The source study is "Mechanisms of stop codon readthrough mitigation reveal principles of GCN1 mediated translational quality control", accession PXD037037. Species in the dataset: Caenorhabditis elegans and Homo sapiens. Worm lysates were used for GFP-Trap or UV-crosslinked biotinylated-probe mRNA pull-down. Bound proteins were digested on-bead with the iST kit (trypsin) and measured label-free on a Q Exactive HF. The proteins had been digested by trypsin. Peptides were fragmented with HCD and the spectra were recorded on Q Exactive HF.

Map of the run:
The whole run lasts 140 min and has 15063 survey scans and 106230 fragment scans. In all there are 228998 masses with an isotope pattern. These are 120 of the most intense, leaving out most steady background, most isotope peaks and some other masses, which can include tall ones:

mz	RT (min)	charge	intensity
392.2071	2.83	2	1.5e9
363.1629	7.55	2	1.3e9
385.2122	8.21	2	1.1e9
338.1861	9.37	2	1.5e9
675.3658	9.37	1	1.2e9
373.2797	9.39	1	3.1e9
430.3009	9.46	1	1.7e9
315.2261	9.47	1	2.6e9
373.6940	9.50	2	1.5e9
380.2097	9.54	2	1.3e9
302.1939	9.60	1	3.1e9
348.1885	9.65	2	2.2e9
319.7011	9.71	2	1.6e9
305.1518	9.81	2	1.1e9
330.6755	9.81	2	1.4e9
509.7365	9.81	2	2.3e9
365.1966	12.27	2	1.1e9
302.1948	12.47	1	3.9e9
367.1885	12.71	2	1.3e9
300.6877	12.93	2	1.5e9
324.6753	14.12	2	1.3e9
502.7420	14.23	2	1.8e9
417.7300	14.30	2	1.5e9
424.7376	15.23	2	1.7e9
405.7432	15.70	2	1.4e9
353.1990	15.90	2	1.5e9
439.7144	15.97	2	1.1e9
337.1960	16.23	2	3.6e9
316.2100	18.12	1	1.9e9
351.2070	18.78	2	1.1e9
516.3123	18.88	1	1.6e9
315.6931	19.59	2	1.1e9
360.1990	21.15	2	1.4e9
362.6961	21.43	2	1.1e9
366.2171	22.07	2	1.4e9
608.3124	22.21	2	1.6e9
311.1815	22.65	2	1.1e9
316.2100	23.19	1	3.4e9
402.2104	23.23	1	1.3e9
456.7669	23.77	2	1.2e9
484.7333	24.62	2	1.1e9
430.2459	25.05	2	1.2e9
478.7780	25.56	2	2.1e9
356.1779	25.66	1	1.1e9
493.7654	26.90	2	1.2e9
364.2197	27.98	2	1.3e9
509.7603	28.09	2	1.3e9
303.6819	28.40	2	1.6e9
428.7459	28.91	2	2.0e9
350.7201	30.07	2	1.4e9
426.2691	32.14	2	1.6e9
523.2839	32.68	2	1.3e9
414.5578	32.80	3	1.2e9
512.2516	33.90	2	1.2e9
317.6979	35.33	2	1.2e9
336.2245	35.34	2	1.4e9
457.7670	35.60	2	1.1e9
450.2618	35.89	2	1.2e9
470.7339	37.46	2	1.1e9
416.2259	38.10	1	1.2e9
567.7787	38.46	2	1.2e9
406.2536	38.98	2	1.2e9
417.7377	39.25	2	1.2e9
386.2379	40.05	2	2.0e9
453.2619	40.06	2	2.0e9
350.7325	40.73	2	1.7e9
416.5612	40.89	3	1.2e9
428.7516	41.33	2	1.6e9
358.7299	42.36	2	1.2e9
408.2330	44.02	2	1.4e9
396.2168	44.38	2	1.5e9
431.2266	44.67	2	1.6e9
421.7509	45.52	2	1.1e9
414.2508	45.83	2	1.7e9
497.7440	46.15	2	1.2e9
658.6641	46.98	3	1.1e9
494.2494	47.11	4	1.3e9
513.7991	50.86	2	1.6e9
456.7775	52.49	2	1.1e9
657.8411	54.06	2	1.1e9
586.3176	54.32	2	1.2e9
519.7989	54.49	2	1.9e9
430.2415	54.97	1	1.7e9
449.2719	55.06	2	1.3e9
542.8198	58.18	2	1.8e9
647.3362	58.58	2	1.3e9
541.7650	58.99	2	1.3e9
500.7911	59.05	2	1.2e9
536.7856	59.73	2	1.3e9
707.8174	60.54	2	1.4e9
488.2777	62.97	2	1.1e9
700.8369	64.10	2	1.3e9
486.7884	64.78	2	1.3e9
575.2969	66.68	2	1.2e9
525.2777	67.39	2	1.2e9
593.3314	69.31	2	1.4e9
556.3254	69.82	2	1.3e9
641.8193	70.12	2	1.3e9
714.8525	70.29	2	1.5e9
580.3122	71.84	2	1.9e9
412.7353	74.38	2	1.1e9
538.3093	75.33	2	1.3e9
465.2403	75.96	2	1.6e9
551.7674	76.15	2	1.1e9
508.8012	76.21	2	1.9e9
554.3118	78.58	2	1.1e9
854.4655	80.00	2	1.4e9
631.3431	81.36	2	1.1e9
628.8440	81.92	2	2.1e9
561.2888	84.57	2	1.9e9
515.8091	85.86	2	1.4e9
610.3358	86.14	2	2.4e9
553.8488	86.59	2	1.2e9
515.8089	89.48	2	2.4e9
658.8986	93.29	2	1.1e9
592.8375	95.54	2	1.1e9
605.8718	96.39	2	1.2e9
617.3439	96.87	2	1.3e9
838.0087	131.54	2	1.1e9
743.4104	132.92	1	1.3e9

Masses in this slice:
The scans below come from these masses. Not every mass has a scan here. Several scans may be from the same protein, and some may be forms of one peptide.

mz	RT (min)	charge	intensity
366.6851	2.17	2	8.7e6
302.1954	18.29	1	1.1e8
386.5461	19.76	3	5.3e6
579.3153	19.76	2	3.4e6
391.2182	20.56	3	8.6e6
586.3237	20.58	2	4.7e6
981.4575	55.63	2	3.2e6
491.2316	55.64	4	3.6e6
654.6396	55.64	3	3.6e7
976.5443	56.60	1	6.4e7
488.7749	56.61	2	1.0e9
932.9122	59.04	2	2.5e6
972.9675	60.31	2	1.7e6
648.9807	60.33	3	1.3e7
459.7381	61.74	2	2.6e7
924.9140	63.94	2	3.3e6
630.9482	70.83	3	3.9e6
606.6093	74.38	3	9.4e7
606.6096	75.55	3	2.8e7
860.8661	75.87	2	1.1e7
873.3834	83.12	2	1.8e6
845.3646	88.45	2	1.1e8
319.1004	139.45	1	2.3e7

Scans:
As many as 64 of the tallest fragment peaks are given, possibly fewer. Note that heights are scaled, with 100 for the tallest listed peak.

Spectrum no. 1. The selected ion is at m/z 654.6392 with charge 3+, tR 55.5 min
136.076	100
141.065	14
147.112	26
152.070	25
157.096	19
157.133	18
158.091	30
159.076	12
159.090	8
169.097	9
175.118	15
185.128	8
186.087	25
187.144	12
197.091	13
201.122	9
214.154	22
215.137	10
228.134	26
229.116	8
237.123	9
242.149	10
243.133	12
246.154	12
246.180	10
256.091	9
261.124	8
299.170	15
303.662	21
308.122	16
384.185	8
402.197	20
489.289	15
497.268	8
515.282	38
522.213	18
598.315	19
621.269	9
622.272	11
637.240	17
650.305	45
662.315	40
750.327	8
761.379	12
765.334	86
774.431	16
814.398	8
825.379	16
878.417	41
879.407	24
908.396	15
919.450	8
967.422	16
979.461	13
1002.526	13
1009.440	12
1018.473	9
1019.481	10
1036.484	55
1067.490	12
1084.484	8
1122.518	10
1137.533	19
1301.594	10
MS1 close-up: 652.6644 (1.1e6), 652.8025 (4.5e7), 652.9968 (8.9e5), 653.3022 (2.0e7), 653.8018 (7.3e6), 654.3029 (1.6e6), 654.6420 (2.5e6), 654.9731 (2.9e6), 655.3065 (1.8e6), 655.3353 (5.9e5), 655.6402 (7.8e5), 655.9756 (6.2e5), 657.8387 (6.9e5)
Match: KGTDIM(ox)YTGTLDC(cam)WR(cit)K (0.90)
From: ADP/ATP translocase 2 (SLC25A5, P05141, Homo sapiens)
Interpreted peaks:
Y immonium: 136.076
int(GT-18): 141.065
y1: 147.112
int(GT): 159.076
W immonium: 159.090
b2-17: 169.097
int(TL-28): 187.144
int(DI-28): 201.122
int(TL): 215.137
int(DI): 229.116
int(IM(ox)): 261.124
b4-18: 384.185
b4: 402.197
b5-18: 497.268
b5: 515.282
b6-64: 598.315
y4: 650.305
b6: 662.315
b7-64: 761.379
y5: 765.334
b7: 825.379
y6: 878.417
b15^2: 908.396
b9-64: 919.450
y7: 979.461
y8-18: 1018.473
y8-18 iso1: 1019.481
y8: 1036.484
b10: 1084.484
y9: 1137.533

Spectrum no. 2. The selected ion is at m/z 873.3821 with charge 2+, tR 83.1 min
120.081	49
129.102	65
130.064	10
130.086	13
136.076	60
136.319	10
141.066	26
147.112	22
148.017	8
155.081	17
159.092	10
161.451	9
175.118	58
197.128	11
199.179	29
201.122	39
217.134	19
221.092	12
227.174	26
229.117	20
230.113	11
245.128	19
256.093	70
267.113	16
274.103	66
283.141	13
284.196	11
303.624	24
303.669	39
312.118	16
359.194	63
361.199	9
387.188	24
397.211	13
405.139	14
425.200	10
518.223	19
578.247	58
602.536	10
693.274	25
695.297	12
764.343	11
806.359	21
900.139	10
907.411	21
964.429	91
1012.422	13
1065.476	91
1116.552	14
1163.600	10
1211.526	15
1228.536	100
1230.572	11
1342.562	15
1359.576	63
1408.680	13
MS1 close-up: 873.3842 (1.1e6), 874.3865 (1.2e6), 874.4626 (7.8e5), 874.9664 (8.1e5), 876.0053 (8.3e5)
Match: GTDIMYTGTLD(cam)C(cam)WR (0.60)
From: ADP/ATP translocase 2 (SLC25A5, P05141, Homo sapiens), if the peptide is right
Interpreted peaks:
Y immonium: 136.076
b2-18: 141.066
W immonium: 159.092
y1: 175.118
int(DI-28): 201.122
int(DI): 229.117
b3-18: 256.093
b3: 274.103
a4: 359.194
y2: 361.199
b4: 387.188
b5: 518.223
y4: 693.274
y5: 806.359
y6: 907.411
y7: 964.429
y8: 1065.476
y9-17: 1211.526
y9: 1228.536
y10-17: 1342.562
y10: 1359.576

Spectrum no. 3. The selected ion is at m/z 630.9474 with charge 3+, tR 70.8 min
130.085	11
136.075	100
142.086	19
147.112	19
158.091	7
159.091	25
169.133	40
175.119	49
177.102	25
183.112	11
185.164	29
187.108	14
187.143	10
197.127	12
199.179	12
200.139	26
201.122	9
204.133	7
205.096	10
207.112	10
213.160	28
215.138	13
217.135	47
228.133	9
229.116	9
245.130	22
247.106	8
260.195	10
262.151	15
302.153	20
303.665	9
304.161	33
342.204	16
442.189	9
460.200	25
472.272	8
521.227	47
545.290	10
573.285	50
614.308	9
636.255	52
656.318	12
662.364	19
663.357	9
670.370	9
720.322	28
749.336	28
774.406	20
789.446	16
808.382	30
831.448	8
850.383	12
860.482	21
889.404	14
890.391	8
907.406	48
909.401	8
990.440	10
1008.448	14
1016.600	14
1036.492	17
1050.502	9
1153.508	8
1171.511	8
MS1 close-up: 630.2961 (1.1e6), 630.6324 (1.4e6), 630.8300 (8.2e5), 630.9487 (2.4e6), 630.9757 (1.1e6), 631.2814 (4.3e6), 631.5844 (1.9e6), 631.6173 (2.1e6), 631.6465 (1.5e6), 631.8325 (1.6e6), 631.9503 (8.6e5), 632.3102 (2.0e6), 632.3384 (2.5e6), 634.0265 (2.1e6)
Match: K(cm)GTDIM(ox)YTGTLDC(cam)WR (0.75)
From: ADP/ATP translocase 2 (SLC25A5, P05141, Homo sapiens), if the peptide is right
Interpreted peaks:
Y immonium: 136.075
y1-17: 158.091
W immonium: 159.091
y1: 175.119
int(TL-28): 187.143
int(TL-18): 197.127
int(DI-28): 201.122
int(TL): 215.138
int(DI): 229.116
b7^2: 442.189
b4: 460.200
y3: 521.227
a5: 545.290
b5: 573.285
y4: 636.255
b6-64: 656.318
b6: 720.322
y5: 749.336
y6: 850.383
y7-18: 889.404
y7-17: 890.391
y7: 907.406
y8-18: 990.440
y8: 1008.448
y9-18: 1153.508
y9: 1171.511

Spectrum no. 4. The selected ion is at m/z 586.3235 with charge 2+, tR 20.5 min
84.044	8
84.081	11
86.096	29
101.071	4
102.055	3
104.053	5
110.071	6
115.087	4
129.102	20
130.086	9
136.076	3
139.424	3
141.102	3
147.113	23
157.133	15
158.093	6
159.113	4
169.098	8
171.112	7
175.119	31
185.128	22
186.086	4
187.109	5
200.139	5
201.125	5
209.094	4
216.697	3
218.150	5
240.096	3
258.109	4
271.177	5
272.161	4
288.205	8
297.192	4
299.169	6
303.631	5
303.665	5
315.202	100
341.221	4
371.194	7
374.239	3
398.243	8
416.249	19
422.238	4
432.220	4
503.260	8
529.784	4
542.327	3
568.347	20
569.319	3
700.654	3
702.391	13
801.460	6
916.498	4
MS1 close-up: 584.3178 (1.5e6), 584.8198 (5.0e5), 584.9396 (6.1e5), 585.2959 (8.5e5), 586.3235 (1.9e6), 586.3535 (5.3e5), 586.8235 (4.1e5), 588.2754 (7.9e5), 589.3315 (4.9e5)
Match: LAADVGK(me)AGAER (0.90)
From: ADP/ATP translocase 2 (SLC25A5, P05141, Homo sapiens)
Interpreted peaks:
E-18 immonium: 84.044
L/I immonium: 86.096
E immonium: 102.055
a2: 157.133
y1-17: 158.093
y1: 175.119
b2: 185.128
int(AAD): 258.109
int(GK(me)A): 271.177
b4: 371.194
y4: 432.220
y5: 503.260
y11^2: 529.784
y7: 702.391
y8: 801.460
y9: 916.498

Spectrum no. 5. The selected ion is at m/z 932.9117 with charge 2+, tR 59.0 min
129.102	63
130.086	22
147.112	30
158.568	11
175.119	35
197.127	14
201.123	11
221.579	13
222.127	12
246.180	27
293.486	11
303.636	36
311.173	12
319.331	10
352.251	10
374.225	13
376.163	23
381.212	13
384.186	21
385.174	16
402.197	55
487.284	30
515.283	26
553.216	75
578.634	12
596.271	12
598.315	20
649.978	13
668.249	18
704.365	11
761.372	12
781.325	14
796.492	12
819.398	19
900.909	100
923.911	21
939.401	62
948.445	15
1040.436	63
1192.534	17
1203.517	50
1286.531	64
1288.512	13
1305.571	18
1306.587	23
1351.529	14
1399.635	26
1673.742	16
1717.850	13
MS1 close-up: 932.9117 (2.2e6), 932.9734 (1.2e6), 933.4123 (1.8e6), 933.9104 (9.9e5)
Relative to scan 1, this peptide measures about 97.09 Da lighter. The peaks in common include scan 1's b4 and b5. Moved by the same mass: that scan's y4 to 553.216 (y3 here), y5 to 668.249 (y4 here), y6 to 781.325 (y5 here), y8 to 939.401 (y7 here), y9 to 1040.436 (y8 here).
Match: KGTDIM(ox)YTGTLDC(cam)W(diox)R (0.90)
From: ADP/ATP translocase 2 (SLC25A5, P05141, Homo sapiens)
Interpreted peaks:
y1: 175.119
y2-17: 376.163
b4-18: 384.186
b4-17: 385.174
b4: 402.197
a5: 487.284
b5: 515.283
y3: 553.216
b6-64: 598.315
y4: 668.249
y5: 781.325
parent-64^2: 900.909
parent-18^2: 923.911
y7: 939.401
y8: 1040.436
y9: 1203.517
y11-64: 1399.635

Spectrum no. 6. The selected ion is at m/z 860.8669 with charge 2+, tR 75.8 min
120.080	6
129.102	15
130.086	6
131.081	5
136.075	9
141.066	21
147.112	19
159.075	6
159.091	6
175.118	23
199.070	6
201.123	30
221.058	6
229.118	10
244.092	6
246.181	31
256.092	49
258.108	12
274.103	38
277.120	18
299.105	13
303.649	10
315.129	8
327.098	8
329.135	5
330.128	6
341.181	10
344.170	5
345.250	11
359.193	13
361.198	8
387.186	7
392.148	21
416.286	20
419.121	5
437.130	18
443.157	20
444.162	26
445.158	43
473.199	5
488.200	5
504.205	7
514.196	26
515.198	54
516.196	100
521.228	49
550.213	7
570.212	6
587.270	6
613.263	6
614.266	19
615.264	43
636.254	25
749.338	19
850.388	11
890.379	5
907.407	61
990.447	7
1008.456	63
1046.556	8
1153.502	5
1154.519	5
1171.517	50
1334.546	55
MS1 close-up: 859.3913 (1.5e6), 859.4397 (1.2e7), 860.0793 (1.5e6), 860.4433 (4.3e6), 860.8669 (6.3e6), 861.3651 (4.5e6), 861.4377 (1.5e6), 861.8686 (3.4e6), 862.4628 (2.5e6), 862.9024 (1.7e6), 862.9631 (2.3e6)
Match: GTDIM(diox)YTGTLDC(cam)WR (0.90)
From: ADP/ATP translocase 2 (SLC25A5, P05141, Homo sapiens)
Interpreted peaks:
a2: 131.081
Y immonium: 136.075
b2-18: 141.066
b2: 159.075
W immonium: 159.091
y1: 175.118
int(DI-28): 201.123
int(DI): 229.118
b3-18: 256.092
b3: 274.103
int(IM(diox)): 277.120
int(M(diox)Y-28): 299.105
int(M(diox)Y): 327.098
y2-17: 344.170
a4: 359.193
y2: 361.198
b4: 387.186
int(DIM(diox)): 392.148
y3-17: 504.205
y3: 521.228
b5: 550.213
y4: 636.254
y5: 749.338
y6: 850.388
y7-17: 890.379
y7: 907.407
y8-18: 990.447
y8: 1008.456
y9-18: 1153.502
y9: 1171.517
y10: 1334.546

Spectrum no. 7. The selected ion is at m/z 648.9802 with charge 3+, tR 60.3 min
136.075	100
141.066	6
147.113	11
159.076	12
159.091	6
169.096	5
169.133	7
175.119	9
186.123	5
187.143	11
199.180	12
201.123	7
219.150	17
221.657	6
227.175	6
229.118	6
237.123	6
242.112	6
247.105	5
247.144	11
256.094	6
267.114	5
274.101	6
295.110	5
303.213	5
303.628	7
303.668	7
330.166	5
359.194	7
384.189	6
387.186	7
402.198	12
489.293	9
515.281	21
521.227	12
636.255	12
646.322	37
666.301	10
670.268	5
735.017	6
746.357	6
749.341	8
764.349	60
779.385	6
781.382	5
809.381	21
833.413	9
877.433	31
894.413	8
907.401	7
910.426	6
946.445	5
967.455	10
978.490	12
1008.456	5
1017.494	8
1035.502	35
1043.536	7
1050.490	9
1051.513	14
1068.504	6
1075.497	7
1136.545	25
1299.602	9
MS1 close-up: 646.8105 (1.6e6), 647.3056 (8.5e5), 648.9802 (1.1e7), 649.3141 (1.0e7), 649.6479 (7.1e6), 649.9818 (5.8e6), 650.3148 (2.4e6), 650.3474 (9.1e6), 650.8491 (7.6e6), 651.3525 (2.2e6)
Relative to scan 1, this peptide measures about 16.98 Da lighter. Recurring here: that scan's b4, b5 and y1.
Match: KGTDIMYTGTLDC(cam)WRK (0.99)
From: ADP/ATP translocase 2 (SLC25A5, P05141, Homo sapiens)
Interpreted peaks:
Y immonium: 136.075
int(GT-18): 141.066
y1: 147.113
int(GT): 159.076
W immonium: 159.091
b2-17: 169.096
b2: 186.123
int(DI-28): 201.123
int(DI): 229.118
int(GTD-18): 256.094
int(MY-28): 267.114
int(GTD): 274.101
int(MY): 295.110
y2: 303.213
int(TDI): 330.166
b4-18: 384.189
int(GTDI): 387.186
b4: 402.198
y3: 489.293
b5: 515.281
b6: 646.322
y5: 764.349
b7: 809.381
y6: 877.433
b8: 910.426
b9: 967.455
y8-18: 1017.494
y8: 1035.502
b10-18: 1050.490
b10: 1068.504
y9: 1136.545
y10: 1299.602

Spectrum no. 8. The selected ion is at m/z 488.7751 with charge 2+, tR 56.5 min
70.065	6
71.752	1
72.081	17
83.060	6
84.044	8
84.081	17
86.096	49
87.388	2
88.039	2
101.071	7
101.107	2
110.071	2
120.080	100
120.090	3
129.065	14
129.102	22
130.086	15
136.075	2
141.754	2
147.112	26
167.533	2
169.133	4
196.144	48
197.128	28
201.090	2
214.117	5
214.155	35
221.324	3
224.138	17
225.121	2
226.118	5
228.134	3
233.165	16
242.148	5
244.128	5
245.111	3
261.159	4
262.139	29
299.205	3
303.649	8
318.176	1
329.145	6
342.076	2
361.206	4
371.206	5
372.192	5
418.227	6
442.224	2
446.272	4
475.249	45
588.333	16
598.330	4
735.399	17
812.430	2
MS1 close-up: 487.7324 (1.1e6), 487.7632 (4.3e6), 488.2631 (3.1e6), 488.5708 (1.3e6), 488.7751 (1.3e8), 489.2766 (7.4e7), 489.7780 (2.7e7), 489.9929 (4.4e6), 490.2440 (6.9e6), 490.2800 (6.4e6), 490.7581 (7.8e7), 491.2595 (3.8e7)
Match: QIFLGGVDK (0.99)
From: ADP/ATP translocase 2 (SLC25A5, P05141, Homo sapiens) (or a close relative)
Interpreted peaks:
V immonium: 72.081
Q-17 immonium: 84.044
K-17 immonium: 84.081
L/I immonium: 86.096
D immonium: 88.039
a1: 101.071
K immonium: 101.107
F immonium: 120.080
y1-18: 129.102
y1-17: 130.086
y1: 147.112
int(GGV): 214.117
a2: 214.155
b2-18: 224.138
b2-17: 225.121
int(LGG): 228.134
int(IF-28): 233.165
b2: 242.148
y2-18: 244.128
y2-17: 245.111
int(IF): 261.159
y2: 262.139
int(GGVD): 329.145
y3: 361.206
b3-18: 371.206
b3-17: 372.192
y4: 418.227
y5: 475.249
y6: 588.333
b6-18: 598.330
y7: 735.399
b8-18: 812.430

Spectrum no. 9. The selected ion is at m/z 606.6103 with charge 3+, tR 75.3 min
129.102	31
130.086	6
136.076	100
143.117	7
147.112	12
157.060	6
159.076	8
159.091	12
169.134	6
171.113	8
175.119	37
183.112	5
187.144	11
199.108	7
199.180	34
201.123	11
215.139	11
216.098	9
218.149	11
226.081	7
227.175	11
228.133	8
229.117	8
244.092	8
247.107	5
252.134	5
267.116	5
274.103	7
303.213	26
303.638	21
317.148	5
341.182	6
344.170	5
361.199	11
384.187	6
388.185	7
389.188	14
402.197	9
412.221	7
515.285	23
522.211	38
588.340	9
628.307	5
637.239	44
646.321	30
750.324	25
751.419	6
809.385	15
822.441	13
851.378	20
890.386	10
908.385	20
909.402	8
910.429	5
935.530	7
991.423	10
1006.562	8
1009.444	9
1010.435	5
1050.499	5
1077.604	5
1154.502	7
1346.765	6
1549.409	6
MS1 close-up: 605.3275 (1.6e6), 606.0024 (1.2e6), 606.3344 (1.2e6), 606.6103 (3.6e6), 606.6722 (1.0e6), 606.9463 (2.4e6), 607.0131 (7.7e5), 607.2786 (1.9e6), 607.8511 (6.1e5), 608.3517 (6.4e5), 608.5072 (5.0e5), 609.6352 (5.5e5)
Match: unassigned

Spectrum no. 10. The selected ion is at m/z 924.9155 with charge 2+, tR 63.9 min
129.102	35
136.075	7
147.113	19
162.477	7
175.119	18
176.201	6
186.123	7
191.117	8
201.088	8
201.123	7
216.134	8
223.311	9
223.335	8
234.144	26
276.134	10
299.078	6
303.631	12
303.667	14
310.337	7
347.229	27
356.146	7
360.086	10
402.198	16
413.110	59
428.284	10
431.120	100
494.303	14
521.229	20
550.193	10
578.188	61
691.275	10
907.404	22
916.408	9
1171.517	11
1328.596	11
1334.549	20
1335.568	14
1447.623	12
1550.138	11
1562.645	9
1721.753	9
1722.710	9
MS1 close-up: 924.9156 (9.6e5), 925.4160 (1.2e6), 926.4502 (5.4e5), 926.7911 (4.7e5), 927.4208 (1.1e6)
Relative to scan 6, this peptide measures about 128.10 Da heavier. Shared peaks include scan 6's y1, y3, y7, y9 and y10. Shifted by that mass: scan 6's b3 to 402.198 (b4 here).
Match: KGTDIM(diox)YTGTLDC(cam)WR (0.90)
From: ADP/ATP translocase 2 (SLC25A5, P05141, Homo sapiens)
Interpreted peaks:
Y immonium: 136.075
y1: 175.119
b2: 186.123
b4: 402.198
y3: 521.229
y7: 907.404
parent-17^2: 916.408
y9: 1171.517
b12: 1328.596
y10: 1334.549
y11: 1447.623
y12: 1562.645

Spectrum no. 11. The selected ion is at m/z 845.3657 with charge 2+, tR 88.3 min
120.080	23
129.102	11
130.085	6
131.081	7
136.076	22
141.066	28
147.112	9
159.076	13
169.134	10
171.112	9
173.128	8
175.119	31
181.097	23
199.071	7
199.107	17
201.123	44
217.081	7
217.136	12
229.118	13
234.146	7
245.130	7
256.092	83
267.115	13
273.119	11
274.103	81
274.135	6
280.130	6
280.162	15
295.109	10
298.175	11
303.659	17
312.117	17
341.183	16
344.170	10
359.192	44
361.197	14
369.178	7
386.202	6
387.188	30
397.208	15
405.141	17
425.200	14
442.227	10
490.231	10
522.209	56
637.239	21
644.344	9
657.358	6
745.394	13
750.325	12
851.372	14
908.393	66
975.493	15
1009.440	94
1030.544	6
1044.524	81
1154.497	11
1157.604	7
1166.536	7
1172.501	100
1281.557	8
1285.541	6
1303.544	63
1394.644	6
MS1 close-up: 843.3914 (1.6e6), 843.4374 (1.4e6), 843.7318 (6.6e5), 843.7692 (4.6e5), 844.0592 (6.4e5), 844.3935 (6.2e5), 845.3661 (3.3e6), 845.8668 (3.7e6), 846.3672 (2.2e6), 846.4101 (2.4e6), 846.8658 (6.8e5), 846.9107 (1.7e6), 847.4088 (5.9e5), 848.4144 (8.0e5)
Match: no confident match

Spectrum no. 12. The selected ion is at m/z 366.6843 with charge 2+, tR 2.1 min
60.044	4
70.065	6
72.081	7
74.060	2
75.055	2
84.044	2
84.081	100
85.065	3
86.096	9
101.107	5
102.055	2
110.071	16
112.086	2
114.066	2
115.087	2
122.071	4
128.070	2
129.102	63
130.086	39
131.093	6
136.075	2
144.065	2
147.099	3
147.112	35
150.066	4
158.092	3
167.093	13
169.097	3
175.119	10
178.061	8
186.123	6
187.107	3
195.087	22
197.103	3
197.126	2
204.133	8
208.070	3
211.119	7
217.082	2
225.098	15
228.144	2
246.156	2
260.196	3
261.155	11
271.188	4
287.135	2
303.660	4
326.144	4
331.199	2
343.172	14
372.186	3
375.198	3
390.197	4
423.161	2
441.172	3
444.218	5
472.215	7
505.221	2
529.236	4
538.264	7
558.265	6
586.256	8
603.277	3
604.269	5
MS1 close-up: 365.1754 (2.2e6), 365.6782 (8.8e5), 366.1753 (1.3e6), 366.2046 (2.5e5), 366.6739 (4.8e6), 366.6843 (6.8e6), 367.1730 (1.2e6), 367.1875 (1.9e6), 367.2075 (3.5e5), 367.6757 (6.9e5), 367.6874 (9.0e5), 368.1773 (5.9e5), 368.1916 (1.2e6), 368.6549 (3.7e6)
Match: ARDEGGK (0.98)
From: ADP/ATP translocase 2 (SLC25A5, P05141, Homo sapiens)
Interpreted peaks:
E-18 immonium: 84.044
K-17 immonium: 84.081
K immonium: 101.107
E immonium: 102.055
R-17 immonium: 112.086
y1-18: 129.102
y1-17: 130.086
y1: 147.112
y2-18: 186.123
y2-17: 187.107
y2: 204.133
b2-17: 211.119
b2: 228.144
y3: 261.155
b3-17: 326.144
b3: 343.172
y4-18: 372.186
y4: 390.197
a4: 444.218
b4: 472.215
y5: 505.221
b5: 529.236
a6: 558.265
b6: 586.256

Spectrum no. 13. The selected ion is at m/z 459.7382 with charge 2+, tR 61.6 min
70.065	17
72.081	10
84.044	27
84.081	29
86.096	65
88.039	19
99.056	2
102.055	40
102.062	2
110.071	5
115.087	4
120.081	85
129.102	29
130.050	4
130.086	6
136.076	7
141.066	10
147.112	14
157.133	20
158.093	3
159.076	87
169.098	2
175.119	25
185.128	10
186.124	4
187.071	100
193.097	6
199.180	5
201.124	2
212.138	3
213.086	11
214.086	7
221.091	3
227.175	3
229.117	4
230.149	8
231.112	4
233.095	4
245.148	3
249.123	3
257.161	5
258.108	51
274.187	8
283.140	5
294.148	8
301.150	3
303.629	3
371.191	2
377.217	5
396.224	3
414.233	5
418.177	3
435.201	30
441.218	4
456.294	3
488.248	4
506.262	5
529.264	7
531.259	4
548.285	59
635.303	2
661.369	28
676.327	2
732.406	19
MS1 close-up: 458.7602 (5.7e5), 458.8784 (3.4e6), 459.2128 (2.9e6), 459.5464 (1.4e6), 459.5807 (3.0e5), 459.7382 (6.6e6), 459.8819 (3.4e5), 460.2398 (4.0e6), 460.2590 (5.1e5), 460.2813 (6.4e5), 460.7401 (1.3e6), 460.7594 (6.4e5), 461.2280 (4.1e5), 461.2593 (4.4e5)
Match: QELLQC(cam)K (0.25)
Interpreted peaks:
E-18 immonium: 84.044
K-17 immonium: 84.081
L/I immonium: 86.096
E immonium: 102.055
y1-18: 129.102
y1-17: 130.086
y1: 147.112
b2: 258.108
b3: 371.191
y3-17: 418.177
y3: 435.201
y4-17: 531.259
y4: 548.285
y5: 661.369

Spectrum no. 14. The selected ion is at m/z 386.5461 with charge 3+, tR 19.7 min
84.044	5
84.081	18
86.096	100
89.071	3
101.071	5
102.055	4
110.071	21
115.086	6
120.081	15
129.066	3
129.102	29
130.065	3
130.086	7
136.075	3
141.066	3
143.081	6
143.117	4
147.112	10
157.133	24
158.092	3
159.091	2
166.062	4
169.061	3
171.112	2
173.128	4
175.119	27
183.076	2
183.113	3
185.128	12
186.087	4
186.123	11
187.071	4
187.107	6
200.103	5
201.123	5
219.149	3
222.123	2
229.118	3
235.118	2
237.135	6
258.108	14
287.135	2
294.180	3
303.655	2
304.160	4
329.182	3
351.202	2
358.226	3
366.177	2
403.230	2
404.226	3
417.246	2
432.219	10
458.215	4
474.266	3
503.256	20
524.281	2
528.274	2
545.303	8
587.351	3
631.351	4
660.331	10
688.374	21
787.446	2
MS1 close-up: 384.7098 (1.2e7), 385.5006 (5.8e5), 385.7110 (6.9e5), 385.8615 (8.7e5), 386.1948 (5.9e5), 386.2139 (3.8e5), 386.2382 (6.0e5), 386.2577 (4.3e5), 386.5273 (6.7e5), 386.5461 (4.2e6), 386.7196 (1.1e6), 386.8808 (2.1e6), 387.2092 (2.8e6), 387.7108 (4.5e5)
Relative to scan 4, the neutral mass is about 14.02 Da lighter. Shared peaks include that scan's b2, y1, y4 and y5. Moved by the same mass: scan 4's y7 to 688.374, y8 to 787.446.
Match: LAADVGKAGAER (0.99)
From: ADP/ATP translocase 2 (SLC25A5, P05141, Homo sapiens)
Interpreted peaks:
E-18 immonium: 84.044
K-17 immonium: 84.081
L/I immonium: 86.096
int(AG-28): 101.071
E immonium: 102.055
int(AA-28): 115.086
int(AG): 129.066
int(AA): 143.081
a2: 157.133
y1-17: 158.092
y1: 175.119
b2: 185.128
int(GK): 186.123
int(AD): 187.071
int(AGA): 200.103
int(AAD): 258.108
y2-17: 287.135
y2: 304.160
y4: 432.219
y5: 503.256
y6: 631.351
y7: 688.374
y8: 787.446

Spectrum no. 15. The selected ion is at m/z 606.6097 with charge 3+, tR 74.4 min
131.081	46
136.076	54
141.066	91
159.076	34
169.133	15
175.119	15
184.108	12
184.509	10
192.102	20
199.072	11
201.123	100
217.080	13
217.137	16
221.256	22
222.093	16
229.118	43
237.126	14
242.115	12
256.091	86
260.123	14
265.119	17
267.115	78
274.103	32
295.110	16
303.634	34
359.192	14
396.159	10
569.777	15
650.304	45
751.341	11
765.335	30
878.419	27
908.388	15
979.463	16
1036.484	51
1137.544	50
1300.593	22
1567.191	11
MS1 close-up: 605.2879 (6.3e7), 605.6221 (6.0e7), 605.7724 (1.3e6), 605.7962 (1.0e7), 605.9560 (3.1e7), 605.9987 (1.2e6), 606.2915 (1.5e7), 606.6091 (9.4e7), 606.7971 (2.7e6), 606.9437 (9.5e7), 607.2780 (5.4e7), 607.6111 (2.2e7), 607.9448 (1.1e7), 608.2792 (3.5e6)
Against scan 1, this peptide measures about 144.09 Da lighter. Shared peaks include that scan's y4, y5, y6, y7, y8 and y9.
Match: GTDIMYTGTLDC(cam)WR(cit)K (0.75)
From: ADP/ATP translocase 2 (SLC25A5, P05141, Homo sapiens), if the peptide is right
Interpreted peaks:
a2: 131.081
Y immonium: 136.076
b2-18: 141.066
b2: 159.076
int(TD-18): 199.072
int(DI-28): 201.123
int(TD): 217.080
int(DI): 229.118
y3-17^2: 237.126
int(TGT-18): 242.115
b3-18: 256.091
int(TGT): 260.123
int(YT): 265.119
int(MY-28): 267.115
b3: 274.103
int(MY): 295.110
int(MYT): 396.159
y4: 650.304
y5: 765.335
y6: 878.419
y7: 979.463
y8: 1036.484
y9: 1137.544
y10: 1300.593

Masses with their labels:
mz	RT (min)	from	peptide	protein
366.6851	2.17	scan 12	ARDEGGK	SLC25A5
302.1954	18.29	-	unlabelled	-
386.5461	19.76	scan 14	LAADVGKAGAER	SLC25A5
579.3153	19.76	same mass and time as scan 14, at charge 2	LAADVGKAGAER	SLC25A5
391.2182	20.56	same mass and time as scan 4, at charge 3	LAADVGK(me)AGAER	SLC25A5
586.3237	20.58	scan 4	LAADVGK(me)AGAER	SLC25A5
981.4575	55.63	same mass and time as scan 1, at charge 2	KGTDIM(ox)YTGTLDC(cam)WR(cit)K	SLC25A5
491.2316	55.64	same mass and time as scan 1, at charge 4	KGTDIM(ox)YTGTLDC(cam)WR(cit)K	SLC25A5
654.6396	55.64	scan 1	KGTDIM(ox)YTGTLDC(cam)WR(cit)K	SLC25A5
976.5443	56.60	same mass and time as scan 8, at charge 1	QIFLGGVDK	SLC25A5 (or a close relative)
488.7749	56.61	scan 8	QIFLGGVDK	SLC25A5 (or a close relative)
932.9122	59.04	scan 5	KGTDIM(ox)YTGTLDC(cam)W(diox)R	SLC25A5
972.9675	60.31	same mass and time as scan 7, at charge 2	KGTDIMYTGTLDC(cam)WRK	SLC25A5
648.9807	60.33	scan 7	KGTDIMYTGTLDC(cam)WRK	SLC25A5
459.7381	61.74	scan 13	QELLQC(cam)K (only a guess)	-
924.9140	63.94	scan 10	KGTDIM(diox)YTGTLDC(cam)WR	SLC25A5
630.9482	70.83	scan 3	K(cm)GTDIM(ox)YTGTLDC(cam)WR (uncertain)	SLC25A5, if the peptide is right
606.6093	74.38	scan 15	GTDIMYTGTLDC(cam)WR(cit)K (uncertain)	SLC25A5, if the peptide is right
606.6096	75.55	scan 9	unlabelled	-
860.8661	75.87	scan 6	GTDIM(diox)YTGTLDC(cam)WR	SLC25A5
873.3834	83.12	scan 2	GTDIMYTGTLD(cam)C(cam)WR (uncertain)	SLC25A5, if the peptide is right
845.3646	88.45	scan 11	unlabelled	-
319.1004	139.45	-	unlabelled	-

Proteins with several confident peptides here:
- Scans 1, 4, 5, 6, 7, 8, 10, 12 and 14: 6 peptides of ADP/ATP translocase 2 (SLC25A5, P05141, Homo sapiens). These scans cover residues 97-105, 141-152, 245-260 and 262-268 of its 298 residues. 1 of the peptides could also come from a close relative. Scans 2, 3 and 15 may belong here too.